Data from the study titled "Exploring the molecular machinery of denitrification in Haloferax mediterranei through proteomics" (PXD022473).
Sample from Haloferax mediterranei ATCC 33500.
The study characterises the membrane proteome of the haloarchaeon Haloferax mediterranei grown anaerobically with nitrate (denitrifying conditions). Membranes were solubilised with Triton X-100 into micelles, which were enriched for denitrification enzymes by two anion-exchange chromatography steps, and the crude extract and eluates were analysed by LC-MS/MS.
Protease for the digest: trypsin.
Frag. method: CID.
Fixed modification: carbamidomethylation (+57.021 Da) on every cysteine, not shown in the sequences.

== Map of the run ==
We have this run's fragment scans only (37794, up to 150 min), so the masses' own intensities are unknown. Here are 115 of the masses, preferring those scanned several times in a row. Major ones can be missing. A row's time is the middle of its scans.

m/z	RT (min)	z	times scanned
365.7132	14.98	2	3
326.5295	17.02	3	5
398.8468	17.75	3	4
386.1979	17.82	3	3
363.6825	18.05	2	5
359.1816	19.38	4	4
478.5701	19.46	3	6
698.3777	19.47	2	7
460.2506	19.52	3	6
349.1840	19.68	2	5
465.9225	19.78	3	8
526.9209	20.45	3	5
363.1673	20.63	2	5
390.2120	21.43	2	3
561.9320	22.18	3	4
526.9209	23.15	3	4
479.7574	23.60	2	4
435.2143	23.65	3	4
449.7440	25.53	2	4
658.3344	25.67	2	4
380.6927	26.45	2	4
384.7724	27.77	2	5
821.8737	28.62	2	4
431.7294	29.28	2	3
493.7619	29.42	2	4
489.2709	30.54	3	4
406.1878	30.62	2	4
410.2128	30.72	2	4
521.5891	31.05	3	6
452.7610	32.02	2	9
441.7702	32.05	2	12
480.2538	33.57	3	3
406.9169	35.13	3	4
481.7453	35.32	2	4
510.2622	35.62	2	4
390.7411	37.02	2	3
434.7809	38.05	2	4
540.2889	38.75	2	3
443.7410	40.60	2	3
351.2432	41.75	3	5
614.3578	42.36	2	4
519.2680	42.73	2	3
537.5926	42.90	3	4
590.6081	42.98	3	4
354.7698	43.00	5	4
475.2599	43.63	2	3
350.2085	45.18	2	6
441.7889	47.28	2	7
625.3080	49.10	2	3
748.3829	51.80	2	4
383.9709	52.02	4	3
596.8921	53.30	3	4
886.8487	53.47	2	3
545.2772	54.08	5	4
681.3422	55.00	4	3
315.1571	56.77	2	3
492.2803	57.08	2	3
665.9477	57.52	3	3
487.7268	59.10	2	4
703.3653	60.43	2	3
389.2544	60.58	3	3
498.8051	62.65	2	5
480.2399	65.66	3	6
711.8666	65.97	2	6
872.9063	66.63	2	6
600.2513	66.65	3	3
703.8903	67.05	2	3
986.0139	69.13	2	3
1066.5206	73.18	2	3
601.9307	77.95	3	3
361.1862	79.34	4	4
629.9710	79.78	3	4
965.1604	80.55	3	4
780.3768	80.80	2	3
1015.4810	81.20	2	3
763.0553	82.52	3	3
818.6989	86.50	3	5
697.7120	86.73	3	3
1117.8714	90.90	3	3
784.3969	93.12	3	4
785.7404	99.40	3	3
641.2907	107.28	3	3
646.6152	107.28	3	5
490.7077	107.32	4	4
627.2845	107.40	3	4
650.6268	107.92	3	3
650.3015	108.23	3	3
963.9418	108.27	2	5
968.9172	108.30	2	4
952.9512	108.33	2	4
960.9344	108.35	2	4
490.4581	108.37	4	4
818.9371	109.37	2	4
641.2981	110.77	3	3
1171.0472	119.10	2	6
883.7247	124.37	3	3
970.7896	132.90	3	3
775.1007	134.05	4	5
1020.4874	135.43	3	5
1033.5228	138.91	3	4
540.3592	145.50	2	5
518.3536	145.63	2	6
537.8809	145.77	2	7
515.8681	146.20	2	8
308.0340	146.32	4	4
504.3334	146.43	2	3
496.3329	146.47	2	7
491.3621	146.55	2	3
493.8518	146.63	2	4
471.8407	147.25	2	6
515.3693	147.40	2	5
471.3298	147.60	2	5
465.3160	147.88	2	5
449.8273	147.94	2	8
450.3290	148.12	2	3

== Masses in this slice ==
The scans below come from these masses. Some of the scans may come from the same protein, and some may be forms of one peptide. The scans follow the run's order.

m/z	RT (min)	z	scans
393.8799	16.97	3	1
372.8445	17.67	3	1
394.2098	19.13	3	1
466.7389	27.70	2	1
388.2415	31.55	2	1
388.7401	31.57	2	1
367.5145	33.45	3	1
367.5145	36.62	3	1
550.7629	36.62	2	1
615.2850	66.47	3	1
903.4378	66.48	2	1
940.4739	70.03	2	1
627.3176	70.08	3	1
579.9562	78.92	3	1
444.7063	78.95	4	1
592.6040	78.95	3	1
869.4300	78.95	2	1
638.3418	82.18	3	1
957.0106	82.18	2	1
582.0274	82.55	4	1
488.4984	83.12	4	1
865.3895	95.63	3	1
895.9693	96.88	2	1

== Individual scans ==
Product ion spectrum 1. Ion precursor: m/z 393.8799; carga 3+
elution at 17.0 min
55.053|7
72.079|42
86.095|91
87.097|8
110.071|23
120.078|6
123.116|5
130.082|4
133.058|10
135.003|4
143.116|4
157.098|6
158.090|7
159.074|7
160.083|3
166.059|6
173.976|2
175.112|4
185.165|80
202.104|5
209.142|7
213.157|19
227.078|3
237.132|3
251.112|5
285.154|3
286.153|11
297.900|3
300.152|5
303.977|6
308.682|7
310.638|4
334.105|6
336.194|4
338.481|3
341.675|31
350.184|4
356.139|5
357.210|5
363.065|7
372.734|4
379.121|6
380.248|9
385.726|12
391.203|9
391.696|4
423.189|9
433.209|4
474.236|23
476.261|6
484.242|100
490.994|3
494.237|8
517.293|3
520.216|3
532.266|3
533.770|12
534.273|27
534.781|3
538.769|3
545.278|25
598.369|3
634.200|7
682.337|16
ID: LVGEVHAGNQR - 0.99
Explained peaks:
474.236 y4
545.278 y5
682.337 y6
341.675 y6++
391.203 y7++
484.242 y9++
533.770 y10++
213.157 b2
158.090 y1-NH3
286.153 y2-NH3
185.165 a2
157.098 internal VG
237.132 internal VH
72.079 immonium V
86.095 immonium L/I
110.071 immonium H
87.097 immonium L/I 13C

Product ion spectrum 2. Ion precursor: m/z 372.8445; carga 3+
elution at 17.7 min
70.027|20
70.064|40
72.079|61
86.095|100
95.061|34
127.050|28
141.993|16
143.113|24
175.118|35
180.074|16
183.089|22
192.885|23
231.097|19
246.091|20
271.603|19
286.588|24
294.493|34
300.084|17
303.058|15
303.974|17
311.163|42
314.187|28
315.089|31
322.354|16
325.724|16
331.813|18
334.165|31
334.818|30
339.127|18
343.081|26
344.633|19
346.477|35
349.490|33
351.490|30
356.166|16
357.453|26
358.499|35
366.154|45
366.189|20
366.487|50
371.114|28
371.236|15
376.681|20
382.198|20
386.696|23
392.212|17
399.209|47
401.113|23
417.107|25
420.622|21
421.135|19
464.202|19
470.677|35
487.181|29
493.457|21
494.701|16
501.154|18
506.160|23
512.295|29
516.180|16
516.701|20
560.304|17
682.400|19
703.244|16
ID: N(deam)GM(ox)DAVISHR - 0.40
Explained peaks:
175.118 y1
399.209 y3
512.295 y4
682.400 y6
506.160 b5
417.107 b4-H2O
72.079 immonium V
86.095 immonium L/I

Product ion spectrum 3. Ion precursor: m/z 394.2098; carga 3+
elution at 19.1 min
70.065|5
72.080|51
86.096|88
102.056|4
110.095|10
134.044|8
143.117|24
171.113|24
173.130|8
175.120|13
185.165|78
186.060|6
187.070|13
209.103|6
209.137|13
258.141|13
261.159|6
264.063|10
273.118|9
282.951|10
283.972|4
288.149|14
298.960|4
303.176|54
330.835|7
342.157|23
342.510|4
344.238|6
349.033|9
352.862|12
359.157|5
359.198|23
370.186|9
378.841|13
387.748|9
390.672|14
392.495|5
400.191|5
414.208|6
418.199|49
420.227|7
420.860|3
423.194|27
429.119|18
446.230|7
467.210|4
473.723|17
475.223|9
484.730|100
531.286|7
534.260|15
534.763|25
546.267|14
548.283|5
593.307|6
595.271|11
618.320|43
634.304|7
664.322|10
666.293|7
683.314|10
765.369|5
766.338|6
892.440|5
Against scan 1, this peptide measures about 0.99 Da heavier. Shifted by that mass, divided by the ion's charge: that scan's y4 to 475.223, y5 to 546.267, y6 to 683.314, y9++ to 484.730, y10++ to 534.260.
ID: LVGEVHAGN(deam)QR - 0.95
Explained peaks:
175.120 y1
303.176 y2
418.199 y3
475.223 y4
546.267 y5
683.314 y6
342.157 y6++
484.730 y9++
534.260 y10++
400.191 y3-H2O
666.293 y6-NH3
765.369 y7-NH3
185.165 a2
187.070 internal GE
209.103 internal HA
423.194 internal GEVH
72.080 immonium V
86.096 immonium L/I

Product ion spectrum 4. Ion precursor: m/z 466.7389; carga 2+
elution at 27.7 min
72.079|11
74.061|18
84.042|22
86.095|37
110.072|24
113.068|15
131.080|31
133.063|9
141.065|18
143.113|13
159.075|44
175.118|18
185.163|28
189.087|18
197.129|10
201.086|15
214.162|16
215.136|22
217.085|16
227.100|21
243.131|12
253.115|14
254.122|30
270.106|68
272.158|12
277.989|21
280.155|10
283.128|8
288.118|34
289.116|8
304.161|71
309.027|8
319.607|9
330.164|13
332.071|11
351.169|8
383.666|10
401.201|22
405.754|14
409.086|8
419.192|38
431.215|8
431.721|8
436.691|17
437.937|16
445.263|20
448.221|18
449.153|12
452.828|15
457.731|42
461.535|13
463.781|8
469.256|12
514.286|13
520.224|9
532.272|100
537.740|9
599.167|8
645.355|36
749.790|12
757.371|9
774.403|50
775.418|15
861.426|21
ID: ASEILDER - 0.99
Explained peaks:
175.118 y1
304.161 y2
419.192 y3
532.272 y4
645.355 y5
774.403 y6
861.426 y7
431.215 y7++
159.075 b2
288.118 b3
401.201 b4
514.286 b5
757.371 y6-NH3
141.065 b2-H2O
270.106 b3-H2O
131.080 a2
457.731 precursor-H2O++
243.131 internal EI
330.164 internal SEI
86.095 immonium L/I

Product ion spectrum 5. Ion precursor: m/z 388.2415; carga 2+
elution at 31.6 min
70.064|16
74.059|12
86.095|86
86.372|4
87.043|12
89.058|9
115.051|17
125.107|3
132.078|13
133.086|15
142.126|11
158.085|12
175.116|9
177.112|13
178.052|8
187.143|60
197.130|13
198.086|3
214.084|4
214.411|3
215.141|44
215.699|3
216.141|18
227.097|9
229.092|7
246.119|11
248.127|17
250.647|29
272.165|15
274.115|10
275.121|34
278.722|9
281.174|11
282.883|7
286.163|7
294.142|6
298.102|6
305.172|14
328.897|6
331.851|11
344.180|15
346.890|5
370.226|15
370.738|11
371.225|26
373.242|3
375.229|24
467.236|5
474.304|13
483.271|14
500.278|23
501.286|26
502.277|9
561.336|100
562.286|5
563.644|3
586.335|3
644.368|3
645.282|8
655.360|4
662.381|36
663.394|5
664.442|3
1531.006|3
ID: ITSVSLR - 0.90
Explained peaks:
175.116 y1
375.229 y3
474.304 y4
561.336 y5
281.174 y5++
662.381 y6
215.141 b2
272.165 y5-H2O++
644.368 y6-H2O
197.130 b2-H2O
187.143 a2
74.059 immonium T
86.095 immonium L/I

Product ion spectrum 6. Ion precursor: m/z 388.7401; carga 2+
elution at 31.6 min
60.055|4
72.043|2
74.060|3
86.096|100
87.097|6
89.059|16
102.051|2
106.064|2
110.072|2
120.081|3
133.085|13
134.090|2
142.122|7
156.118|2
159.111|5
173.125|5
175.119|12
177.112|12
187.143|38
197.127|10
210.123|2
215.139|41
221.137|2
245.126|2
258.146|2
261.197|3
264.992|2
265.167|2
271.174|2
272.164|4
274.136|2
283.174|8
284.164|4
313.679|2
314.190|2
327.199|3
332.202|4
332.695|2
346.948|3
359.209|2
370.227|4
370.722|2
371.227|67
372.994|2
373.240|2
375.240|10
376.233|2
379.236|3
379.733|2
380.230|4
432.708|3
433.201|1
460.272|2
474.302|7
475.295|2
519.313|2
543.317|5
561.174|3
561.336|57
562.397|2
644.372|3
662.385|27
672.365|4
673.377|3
ID: ITSVSLR via the M+1 peak - 0.98
Explained peaks:
175.119 y1
375.240 y3
474.302 y4
561.336 y5
662.385 y6
215.139 b2
271.174 y2-NH3
272.164 y5-H2O++
644.372 y6-H2O
197.127 b2-H2O
284.164 b3-H2O
187.143 a2
379.236 precursor-H2O++
74.060 immonium T
86.096 immonium L/I

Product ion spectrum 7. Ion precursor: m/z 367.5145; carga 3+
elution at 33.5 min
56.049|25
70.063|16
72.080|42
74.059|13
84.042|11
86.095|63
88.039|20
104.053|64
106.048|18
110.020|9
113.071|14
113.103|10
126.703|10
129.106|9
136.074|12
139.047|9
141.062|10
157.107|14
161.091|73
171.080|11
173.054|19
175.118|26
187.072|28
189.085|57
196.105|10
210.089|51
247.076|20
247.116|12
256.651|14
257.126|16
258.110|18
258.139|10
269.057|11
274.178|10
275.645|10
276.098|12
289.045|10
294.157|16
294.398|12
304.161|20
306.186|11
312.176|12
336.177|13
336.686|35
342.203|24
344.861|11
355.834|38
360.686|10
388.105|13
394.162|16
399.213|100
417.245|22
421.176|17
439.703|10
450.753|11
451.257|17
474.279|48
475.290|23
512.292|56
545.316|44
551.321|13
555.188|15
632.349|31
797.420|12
ID: N(deam)GMDAVISHR - 0.85
Explained peaks:
175.118 y1
312.176 y2
399.213 y3
512.292 y4
256.651 y4++
306.186 y5++
797.420 y7
173.054 b2
157.107 y1-H2O
88.039 a1
276.098 a3
72.080 immonium V
86.095 immonium L/I
104.053 immonium M

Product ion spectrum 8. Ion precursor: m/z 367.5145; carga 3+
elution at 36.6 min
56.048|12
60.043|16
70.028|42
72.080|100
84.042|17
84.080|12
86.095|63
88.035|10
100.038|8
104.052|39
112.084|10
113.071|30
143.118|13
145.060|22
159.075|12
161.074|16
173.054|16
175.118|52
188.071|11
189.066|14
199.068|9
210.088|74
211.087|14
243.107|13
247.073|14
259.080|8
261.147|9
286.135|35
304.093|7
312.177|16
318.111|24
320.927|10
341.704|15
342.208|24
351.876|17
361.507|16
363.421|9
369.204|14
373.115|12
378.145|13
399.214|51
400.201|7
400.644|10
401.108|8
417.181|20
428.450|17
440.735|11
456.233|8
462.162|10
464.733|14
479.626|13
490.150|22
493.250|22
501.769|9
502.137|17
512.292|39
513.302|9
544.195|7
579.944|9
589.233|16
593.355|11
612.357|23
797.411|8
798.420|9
The same precursor as scan 7, but 3 min later. Shared peaks include scan 7's b2, y1, y2, y3, y4 and y7.
ID: N(deam)GMDAVISHR - 0.90
Explained peaks:
175.118 y1
312.177 y2
399.214 y3
512.292 y4
341.704 y6++
797.411 y7
464.733 y8++
493.250 y9++
173.054 b2
304.093 b3
589.233 b6
593.355 y5-H2O
401.108 b4-H2O
145.060 a2
361.507 precursor-H2O+++
247.073 internal MD
318.111 internal MDA
417.181 internal MDAV
72.080 immonium V
86.095 immonium L/I
104.052 immonium M

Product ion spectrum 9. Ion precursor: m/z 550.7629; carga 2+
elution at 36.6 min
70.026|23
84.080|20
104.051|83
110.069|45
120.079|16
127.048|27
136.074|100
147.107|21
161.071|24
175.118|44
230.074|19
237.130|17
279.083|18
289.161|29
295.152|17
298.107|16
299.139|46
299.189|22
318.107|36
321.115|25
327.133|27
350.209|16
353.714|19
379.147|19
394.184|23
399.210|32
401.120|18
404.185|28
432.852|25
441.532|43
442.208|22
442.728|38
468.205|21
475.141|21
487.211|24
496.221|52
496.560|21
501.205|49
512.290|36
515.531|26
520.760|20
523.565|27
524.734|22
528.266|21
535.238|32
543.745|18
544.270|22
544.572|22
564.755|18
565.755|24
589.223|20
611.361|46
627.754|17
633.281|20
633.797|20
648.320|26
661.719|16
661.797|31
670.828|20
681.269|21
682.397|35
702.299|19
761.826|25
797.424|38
The same neutral mass as scan 7, in a different charge state, but 3 min later. Recurring here: scan 7's y1, y3, y4 and y7.
ID: N(deam)GMDAVISHR - 0.95
Explained peaks:
175.118 y1
399.210 y3
512.290 y4
611.361 y5
682.397 y6
797.424 y7
589.223 b6
702.299 b7
295.152 y2-NH3
104.051 immonium M
110.069 immonium H

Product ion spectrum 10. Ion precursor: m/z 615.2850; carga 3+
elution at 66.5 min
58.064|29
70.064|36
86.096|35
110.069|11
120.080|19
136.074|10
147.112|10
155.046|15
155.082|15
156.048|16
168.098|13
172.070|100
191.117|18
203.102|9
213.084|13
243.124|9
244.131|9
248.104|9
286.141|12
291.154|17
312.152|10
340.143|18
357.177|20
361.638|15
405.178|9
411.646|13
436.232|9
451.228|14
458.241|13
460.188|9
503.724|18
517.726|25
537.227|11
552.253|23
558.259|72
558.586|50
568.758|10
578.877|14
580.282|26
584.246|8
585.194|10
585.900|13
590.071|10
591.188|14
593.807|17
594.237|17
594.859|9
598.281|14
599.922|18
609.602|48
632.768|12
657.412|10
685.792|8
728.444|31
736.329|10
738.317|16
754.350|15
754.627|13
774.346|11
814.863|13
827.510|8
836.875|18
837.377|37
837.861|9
ID: unknown

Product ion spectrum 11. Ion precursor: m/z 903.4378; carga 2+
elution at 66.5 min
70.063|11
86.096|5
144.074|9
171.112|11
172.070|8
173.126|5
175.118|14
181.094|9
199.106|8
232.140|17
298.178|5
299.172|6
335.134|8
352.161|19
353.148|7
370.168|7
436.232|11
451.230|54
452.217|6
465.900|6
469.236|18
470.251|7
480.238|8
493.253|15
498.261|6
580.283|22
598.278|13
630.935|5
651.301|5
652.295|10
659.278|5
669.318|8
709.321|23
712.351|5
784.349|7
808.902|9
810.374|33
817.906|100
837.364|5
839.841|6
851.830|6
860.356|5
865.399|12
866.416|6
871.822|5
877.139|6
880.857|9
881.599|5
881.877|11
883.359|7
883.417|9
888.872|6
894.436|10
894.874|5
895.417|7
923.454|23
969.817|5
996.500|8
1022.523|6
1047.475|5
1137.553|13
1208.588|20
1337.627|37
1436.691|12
ID: GNPTVEADVLTESGGFGR - 0.99
Explained peaks:
175.118 y1
232.140 y2
436.232 y4
493.253 y5
580.283 y6
709.321 y7
810.374 y8
923.454 y9
1022.523 y10
1137.553 y11
1208.588 y12
1337.627 y13
1436.691 y14
817.906 y16++
172.070 b2
370.168 b4
469.236 b5
598.278 b6
669.318 b7
784.349 b8
883.417 b9
996.500 b10
808.902 y16-H2O++
866.416 y17-NH3++
352.161 b4-H2O
353.148 b4-NH3
451.230 b5-H2O
452.217 b5-NH3
651.301 b7-H2O
652.295 b7-NH3
865.399 b9-H2O
894.436 precursor-H2O++
171.112 internal PT-CO
199.106 internal PT
298.178 internal PTV
70.063 immonium P
86.096 immonium L/I

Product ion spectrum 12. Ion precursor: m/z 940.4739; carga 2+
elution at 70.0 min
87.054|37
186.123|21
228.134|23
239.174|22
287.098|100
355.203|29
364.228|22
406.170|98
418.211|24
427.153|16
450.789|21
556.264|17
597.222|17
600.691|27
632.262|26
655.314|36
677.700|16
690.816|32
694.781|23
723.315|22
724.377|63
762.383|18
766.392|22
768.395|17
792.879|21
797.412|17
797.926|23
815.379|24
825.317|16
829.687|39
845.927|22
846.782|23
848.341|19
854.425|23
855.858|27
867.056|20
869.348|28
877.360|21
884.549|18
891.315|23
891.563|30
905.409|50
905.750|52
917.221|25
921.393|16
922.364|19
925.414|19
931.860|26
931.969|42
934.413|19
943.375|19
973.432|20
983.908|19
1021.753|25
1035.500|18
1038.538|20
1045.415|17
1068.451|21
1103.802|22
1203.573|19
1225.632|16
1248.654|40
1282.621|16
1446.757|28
ID: GDNFPTPLGNVIGGGEHAK - 0.90
Explained peaks:
355.203 y3
655.314 y7
768.395 y8
1038.538 y11
1248.654 y13
1446.757 y15
797.412 y16++
854.425 y17++
287.098 b3
632.262 b6
1225.632 b12
1282.621 b13
845.927 y17-NH3++
931.969 precursor-NH3++
228.134 internal IGG
87.054 immonium N

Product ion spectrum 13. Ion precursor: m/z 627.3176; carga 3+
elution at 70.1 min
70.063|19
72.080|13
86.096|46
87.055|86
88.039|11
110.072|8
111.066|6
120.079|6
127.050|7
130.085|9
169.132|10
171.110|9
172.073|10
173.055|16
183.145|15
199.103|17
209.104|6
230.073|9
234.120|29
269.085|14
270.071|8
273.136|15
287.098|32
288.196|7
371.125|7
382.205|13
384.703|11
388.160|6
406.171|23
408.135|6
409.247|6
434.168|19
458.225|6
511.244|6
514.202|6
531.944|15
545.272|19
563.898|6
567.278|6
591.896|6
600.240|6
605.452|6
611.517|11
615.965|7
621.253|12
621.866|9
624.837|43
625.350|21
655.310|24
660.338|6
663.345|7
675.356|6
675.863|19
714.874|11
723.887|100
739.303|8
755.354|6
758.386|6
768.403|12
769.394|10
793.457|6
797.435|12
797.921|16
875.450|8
The same neutral mass as scan 12, in a different charge state and at about the same time. Shared peaks include scan 12's b3, y7 and y8.
ID: GDNFPTPLGNVIGGGEHAK - 0.90
Explained peaks:
655.310 y7
768.403 y8
384.703 y8++
624.837 y13++
675.356 y14++
723.887 y15++
797.435 y16++
173.055 b2
287.098 b3
434.168 b4
130.085 y1-NH3
234.120 y4-NH3++
714.874 y15-H2O++
269.085 b3-H2O
270.071 b3-NH3
514.202 b5-NH3
406.171 a4
172.073 internal GN
209.104 internal HA
382.205 internal PLGN
409.247 internal PTPL
70.063 immonium P
72.080 immonium V
86.096 immonium L/I
87.055 immonium N
88.039 immonium D
110.072 immonium H
120.079 immonium F

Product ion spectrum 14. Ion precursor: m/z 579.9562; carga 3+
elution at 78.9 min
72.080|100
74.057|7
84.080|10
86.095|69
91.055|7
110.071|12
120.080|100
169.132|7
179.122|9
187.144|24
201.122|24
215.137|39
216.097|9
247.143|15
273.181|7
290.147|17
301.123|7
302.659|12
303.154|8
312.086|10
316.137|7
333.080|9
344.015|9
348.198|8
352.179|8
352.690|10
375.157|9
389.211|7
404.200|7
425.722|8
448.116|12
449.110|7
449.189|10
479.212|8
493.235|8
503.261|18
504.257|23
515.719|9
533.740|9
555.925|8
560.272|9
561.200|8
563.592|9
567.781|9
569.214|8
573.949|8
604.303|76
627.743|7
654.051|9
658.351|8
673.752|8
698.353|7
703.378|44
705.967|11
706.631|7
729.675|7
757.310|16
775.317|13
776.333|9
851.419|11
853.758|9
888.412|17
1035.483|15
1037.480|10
ID: TLICGDDLFVTNVDR - 0.99
Explained peaks:
290.147 y2
389.211 y3
503.261 y4
604.303 y5
302.659 y5++
703.378 y6
425.722 y7++
215.137 b2
775.317 b7
888.412 b8
1035.483 b9
757.310 b7-H2O
187.144 a2
573.949 precursor-H2O+++
201.122 internal VT
216.097 internal TN
247.143 internal FV
448.116 internal CGDD
72.080 immonium V
86.095 immonium L/I
120.080 immonium F

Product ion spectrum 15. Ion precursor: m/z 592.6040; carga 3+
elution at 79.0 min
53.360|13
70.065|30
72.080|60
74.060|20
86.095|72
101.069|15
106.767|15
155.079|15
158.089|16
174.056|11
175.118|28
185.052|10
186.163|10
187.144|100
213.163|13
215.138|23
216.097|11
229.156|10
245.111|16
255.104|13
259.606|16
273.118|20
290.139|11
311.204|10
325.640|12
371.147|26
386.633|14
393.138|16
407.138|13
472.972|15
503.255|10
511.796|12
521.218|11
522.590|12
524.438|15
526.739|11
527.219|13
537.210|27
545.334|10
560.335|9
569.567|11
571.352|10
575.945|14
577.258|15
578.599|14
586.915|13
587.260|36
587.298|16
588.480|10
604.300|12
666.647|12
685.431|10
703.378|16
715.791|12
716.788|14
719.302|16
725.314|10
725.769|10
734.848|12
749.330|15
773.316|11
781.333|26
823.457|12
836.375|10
ID: TLICGDDLFVTNVDR + a calcium ion in place of two protons (+37.947 Da) (site open) - 0.40
Explained peaks:
175.118 y1
503.255 y4
604.300 y5
781.333 y13++
215.138 b2
158.089 y1-NH3
273.118 y2-NH3
715.791 y12-H2O++
74.060 a1
187.144 a2
72.080 immonium V
86.095 immonium L/I

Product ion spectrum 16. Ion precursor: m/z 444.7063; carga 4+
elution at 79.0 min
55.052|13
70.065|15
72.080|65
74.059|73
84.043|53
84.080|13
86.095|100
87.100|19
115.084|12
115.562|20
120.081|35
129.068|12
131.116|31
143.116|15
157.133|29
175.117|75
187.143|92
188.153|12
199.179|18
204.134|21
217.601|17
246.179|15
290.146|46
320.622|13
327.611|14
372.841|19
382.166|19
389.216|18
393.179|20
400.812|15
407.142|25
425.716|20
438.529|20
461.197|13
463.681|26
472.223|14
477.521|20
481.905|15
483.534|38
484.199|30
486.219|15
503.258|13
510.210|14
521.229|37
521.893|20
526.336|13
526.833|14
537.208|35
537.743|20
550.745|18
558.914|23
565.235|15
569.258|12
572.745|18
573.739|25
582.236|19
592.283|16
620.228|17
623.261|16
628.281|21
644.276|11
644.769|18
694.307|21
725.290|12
ID: TLICGDDLFVTNVDR, carrying a calcium ion in place of two protons (+37.947 Da) at an undetermined site - 0.40
Explained peaks:
175.117 y1
290.146 y2
389.216 y3
503.258 y4
425.716 y7++
644.769 y11++
486.219 y4-NH3
74.059 a1
187.143 a2
72.080 immonium V
86.095 immonium L/I
120.081 immonium F

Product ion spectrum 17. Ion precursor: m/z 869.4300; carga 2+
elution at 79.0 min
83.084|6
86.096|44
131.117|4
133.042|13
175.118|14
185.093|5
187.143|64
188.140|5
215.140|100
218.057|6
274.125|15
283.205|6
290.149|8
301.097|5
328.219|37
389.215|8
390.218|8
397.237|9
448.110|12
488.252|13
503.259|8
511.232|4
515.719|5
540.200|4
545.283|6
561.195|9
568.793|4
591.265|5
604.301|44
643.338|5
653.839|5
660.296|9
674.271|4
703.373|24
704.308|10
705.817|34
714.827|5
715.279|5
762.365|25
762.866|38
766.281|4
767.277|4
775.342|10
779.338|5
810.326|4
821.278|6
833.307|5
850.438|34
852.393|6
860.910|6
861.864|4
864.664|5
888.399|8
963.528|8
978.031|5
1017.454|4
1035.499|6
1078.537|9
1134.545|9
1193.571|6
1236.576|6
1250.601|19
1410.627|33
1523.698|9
Same neutral mass as scan 14, in a different charge state and at about the same time. The peaks in common include scan 14's b2, b8, b9, y2, y3, y4, y5 and y6.
ID: TLICGDDLFVTNVDR - 0.99
Explained peaks:
175.118 y1
290.149 y2
389.215 y3
503.259 y4
604.301 y5
703.373 y6
850.438 y7
963.528 y8
1078.537 y9
1193.571 y10
1250.601 y11
1410.627 y12
705.817 y12++
1523.698 y13
762.365 y13++
215.140 b2
328.219 b3
488.252 b4
545.283 b5
660.296 b6
775.342 b7
888.399 b8
1035.499 b9
1134.545 b10
1017.454 b9-H2O
187.143 a2
860.910 precursor-NH3++
218.057 internal CG
448.110 internal CGDD
86.096 immonium L/I
133.042 immonium C(cam)
762.866 y13++ 13C

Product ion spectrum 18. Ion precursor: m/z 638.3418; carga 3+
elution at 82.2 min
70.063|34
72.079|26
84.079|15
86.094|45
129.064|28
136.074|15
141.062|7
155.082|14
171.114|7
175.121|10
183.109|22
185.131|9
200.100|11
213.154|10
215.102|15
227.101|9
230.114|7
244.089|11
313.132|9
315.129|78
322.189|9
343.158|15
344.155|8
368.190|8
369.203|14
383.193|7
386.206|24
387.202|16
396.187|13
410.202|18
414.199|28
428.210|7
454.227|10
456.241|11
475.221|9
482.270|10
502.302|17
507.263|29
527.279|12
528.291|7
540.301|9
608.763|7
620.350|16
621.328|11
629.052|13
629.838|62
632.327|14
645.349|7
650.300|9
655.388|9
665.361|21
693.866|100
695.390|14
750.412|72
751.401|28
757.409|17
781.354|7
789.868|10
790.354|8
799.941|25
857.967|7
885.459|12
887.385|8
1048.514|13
ID: AGADVLGAPLYQHLGGAFR - 0.99
Explained peaks:
175.121 y1
322.189 y2
507.263 y5
620.350 y6
757.409 y7
885.459 y8
1048.514 y9
629.838 y11++
665.361 y12++
693.866 y13++
750.412 y14++
799.941 y15++
129.064 b2
200.100 b3
315.129 b4
414.199 b5
527.279 b6
621.328 y11-NH3++
396.187 b5-H2O
632.327 precursor-H2O+++
171.114 internal LG
215.102 internal DV
343.158 internal GADV
70.063 immonium P
72.079 immonium V
86.094 immonium L/I
136.074 immonium Y

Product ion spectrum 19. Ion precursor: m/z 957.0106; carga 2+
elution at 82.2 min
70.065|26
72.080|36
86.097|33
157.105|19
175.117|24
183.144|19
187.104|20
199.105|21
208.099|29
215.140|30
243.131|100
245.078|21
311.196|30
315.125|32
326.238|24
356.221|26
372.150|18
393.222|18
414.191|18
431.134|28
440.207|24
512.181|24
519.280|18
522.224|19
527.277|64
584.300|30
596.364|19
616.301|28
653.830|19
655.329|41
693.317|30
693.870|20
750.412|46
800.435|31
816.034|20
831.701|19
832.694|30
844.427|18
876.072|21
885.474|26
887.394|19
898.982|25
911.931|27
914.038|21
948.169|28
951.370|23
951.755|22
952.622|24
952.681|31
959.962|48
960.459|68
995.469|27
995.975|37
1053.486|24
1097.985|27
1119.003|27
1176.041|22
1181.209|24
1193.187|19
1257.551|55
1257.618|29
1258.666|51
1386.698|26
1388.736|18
Same neutral mass as scan 18, in a different charge state and at about the same time. The peaks in common include that scan's b4, b5, b6, y1, y8, y13++ and y14++.
ID: AGADVLGAPLYQHLGGAFR - 0.90
Explained peaks:
175.117 y1
393.222 y3
885.474 y8
1258.666 y11
1386.698 y13
693.870 y13++
750.412 y14++
315.125 b4
414.191 b5
527.277 b6
584.300 b7
655.329 b8
1388.736 b14-H2O
70.065 immonium P
72.080 immonium V
86.097 immonium L/I

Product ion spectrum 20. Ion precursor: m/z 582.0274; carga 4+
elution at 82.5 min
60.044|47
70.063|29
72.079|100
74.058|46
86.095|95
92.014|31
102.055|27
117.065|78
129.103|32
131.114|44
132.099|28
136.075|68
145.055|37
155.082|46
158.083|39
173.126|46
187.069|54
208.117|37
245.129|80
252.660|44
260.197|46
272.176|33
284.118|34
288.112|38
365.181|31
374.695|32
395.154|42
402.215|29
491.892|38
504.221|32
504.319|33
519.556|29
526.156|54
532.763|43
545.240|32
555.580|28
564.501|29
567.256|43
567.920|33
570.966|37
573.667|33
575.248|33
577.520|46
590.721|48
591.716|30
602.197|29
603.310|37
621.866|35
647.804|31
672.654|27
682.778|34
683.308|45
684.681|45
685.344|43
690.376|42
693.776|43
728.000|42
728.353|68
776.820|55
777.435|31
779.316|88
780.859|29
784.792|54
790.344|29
ID: no confident match

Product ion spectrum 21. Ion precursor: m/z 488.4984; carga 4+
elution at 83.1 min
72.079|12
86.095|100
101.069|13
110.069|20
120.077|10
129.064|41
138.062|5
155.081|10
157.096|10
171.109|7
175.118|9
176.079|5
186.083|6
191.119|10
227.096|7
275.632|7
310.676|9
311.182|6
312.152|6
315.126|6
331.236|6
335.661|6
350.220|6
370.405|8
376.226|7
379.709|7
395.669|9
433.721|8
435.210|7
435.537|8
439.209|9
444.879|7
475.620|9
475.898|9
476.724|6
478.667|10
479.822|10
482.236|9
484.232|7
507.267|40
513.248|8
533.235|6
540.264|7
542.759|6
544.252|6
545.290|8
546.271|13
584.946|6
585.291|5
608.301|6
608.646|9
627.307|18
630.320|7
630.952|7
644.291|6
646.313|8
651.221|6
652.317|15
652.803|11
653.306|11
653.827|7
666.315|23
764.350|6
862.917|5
ID: unknown

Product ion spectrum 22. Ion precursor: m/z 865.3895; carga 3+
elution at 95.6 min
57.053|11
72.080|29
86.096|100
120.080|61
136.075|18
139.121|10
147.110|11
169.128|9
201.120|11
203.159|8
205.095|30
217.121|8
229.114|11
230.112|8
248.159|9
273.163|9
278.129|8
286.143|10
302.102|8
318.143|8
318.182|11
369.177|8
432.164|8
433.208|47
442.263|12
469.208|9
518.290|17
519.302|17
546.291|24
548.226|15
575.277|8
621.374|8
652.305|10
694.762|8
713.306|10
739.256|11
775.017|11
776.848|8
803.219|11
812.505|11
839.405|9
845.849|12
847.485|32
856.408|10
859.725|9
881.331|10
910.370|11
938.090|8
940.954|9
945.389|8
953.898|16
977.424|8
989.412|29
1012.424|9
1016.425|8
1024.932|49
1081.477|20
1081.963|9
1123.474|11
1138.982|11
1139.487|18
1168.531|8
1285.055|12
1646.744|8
ID: FGLDIAASEMFEDGVYHYGDETK - 0.99
Explained peaks:
248.159 y2
1012.424 y8
1168.531 y10
845.849 y14++
910.370 y15++
953.898 y16++
989.412 y17++
1024.932 y18++
1081.477 y19++
1138.982 y20++
205.095 b2
318.182 b3
433.208 b4
546.291 b5
945.389 y16-NH3++
1016.425 y18-NH3++
859.725 precursor-NH3+++
230.112 internal AAS
72.080 immonium V
86.096 immonium L/I
120.080 immonium F
136.075 immonium Y
1139.487 y20++ 13C

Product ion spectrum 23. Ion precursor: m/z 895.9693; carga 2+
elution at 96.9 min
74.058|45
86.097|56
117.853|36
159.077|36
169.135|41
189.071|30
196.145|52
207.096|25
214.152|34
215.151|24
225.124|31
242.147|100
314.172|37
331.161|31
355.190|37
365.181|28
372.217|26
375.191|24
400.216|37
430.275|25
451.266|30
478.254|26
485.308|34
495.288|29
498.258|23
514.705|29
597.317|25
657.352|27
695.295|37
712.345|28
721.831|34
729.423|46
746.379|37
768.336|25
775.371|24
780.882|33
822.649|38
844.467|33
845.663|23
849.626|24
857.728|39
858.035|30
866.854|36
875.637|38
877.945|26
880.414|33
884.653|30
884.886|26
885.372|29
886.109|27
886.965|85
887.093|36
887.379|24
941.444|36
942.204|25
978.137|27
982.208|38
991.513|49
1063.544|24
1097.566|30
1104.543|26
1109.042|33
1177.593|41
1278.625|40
ID: QIGTLTDAFDAVELAAR - 0.99
Explained peaks:
430.275 y4
729.423 y7
991.513 y9
1177.593 y11
1278.625 y12
242.147 b2
400.216 b4
225.124 b2-NH3
495.288 b5-H2O
597.317 b6-NH3
712.345 b7-NH3
214.152 a2
886.965 precursor-H2O++
74.058 immonium T
86.097 immonium L/I

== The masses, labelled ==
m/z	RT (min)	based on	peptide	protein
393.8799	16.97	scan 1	LVGEVHAGNQR	eno
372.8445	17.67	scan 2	N(deam)GM(ox)DAVISHR (only a guess)	eno, if the peptide is right
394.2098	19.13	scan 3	LVGEVHAGN(deam)QR	eno
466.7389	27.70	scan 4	ASEILDER	eno
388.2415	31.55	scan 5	ITSVSLR	eno
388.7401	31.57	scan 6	ITSVSLR via the M+1 peak	eno
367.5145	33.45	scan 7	N(deam)GMDAVISHR	eno
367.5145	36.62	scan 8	N(deam)GMDAVISHR	eno
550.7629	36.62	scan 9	N(deam)GMDAVISHR	eno
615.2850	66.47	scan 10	unknown	-
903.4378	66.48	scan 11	GNPTVEADVLTESGGFGR	eno
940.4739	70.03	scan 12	GDNFPTPLGNVIGGGEHAK	eno
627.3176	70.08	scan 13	GDNFPTPLGNVIGGGEHAK	eno
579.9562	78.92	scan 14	TLICGDDLFVTNVDR	eno
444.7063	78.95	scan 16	TLICGDDLFVTNVDR + a calcium ion in place of two protons (+37.947 Da) (site open) (only a guess)	eno, if the peptide is right
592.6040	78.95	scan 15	TLICGDDLFVTNVDR + a calcium ion in place of two protons (+37.947 Da) (site open) (only a guess)	eno, if the peptide is right
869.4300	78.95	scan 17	TLICGDDLFVTNVDR	eno
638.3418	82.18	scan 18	AGADVLGAPLYQHLGGAFR	eno
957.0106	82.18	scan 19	AGADVLGAPLYQHLGGAFR	eno
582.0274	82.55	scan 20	unknown	-
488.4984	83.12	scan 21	unknown	-
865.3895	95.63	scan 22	FGLDIAASEMFEDGVYHYGDETK	eno
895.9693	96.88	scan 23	QIGTLTDAFDAVELAAR	eno

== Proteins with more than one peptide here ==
- Scans 1, 3, 4, 5, 6, 7, 8, 9, 11, 12, 13, 14, 17, 18, 19, 22 and 23: 10 peptides of Enolase (eno, I3R8A0). These scans cover residues 4-10, 17-34, 68-78, 111-148, 180-187, 229-251, 295-309 and 328-354 of its 399 residues. Scans 2, 15 and 16 may belong here too.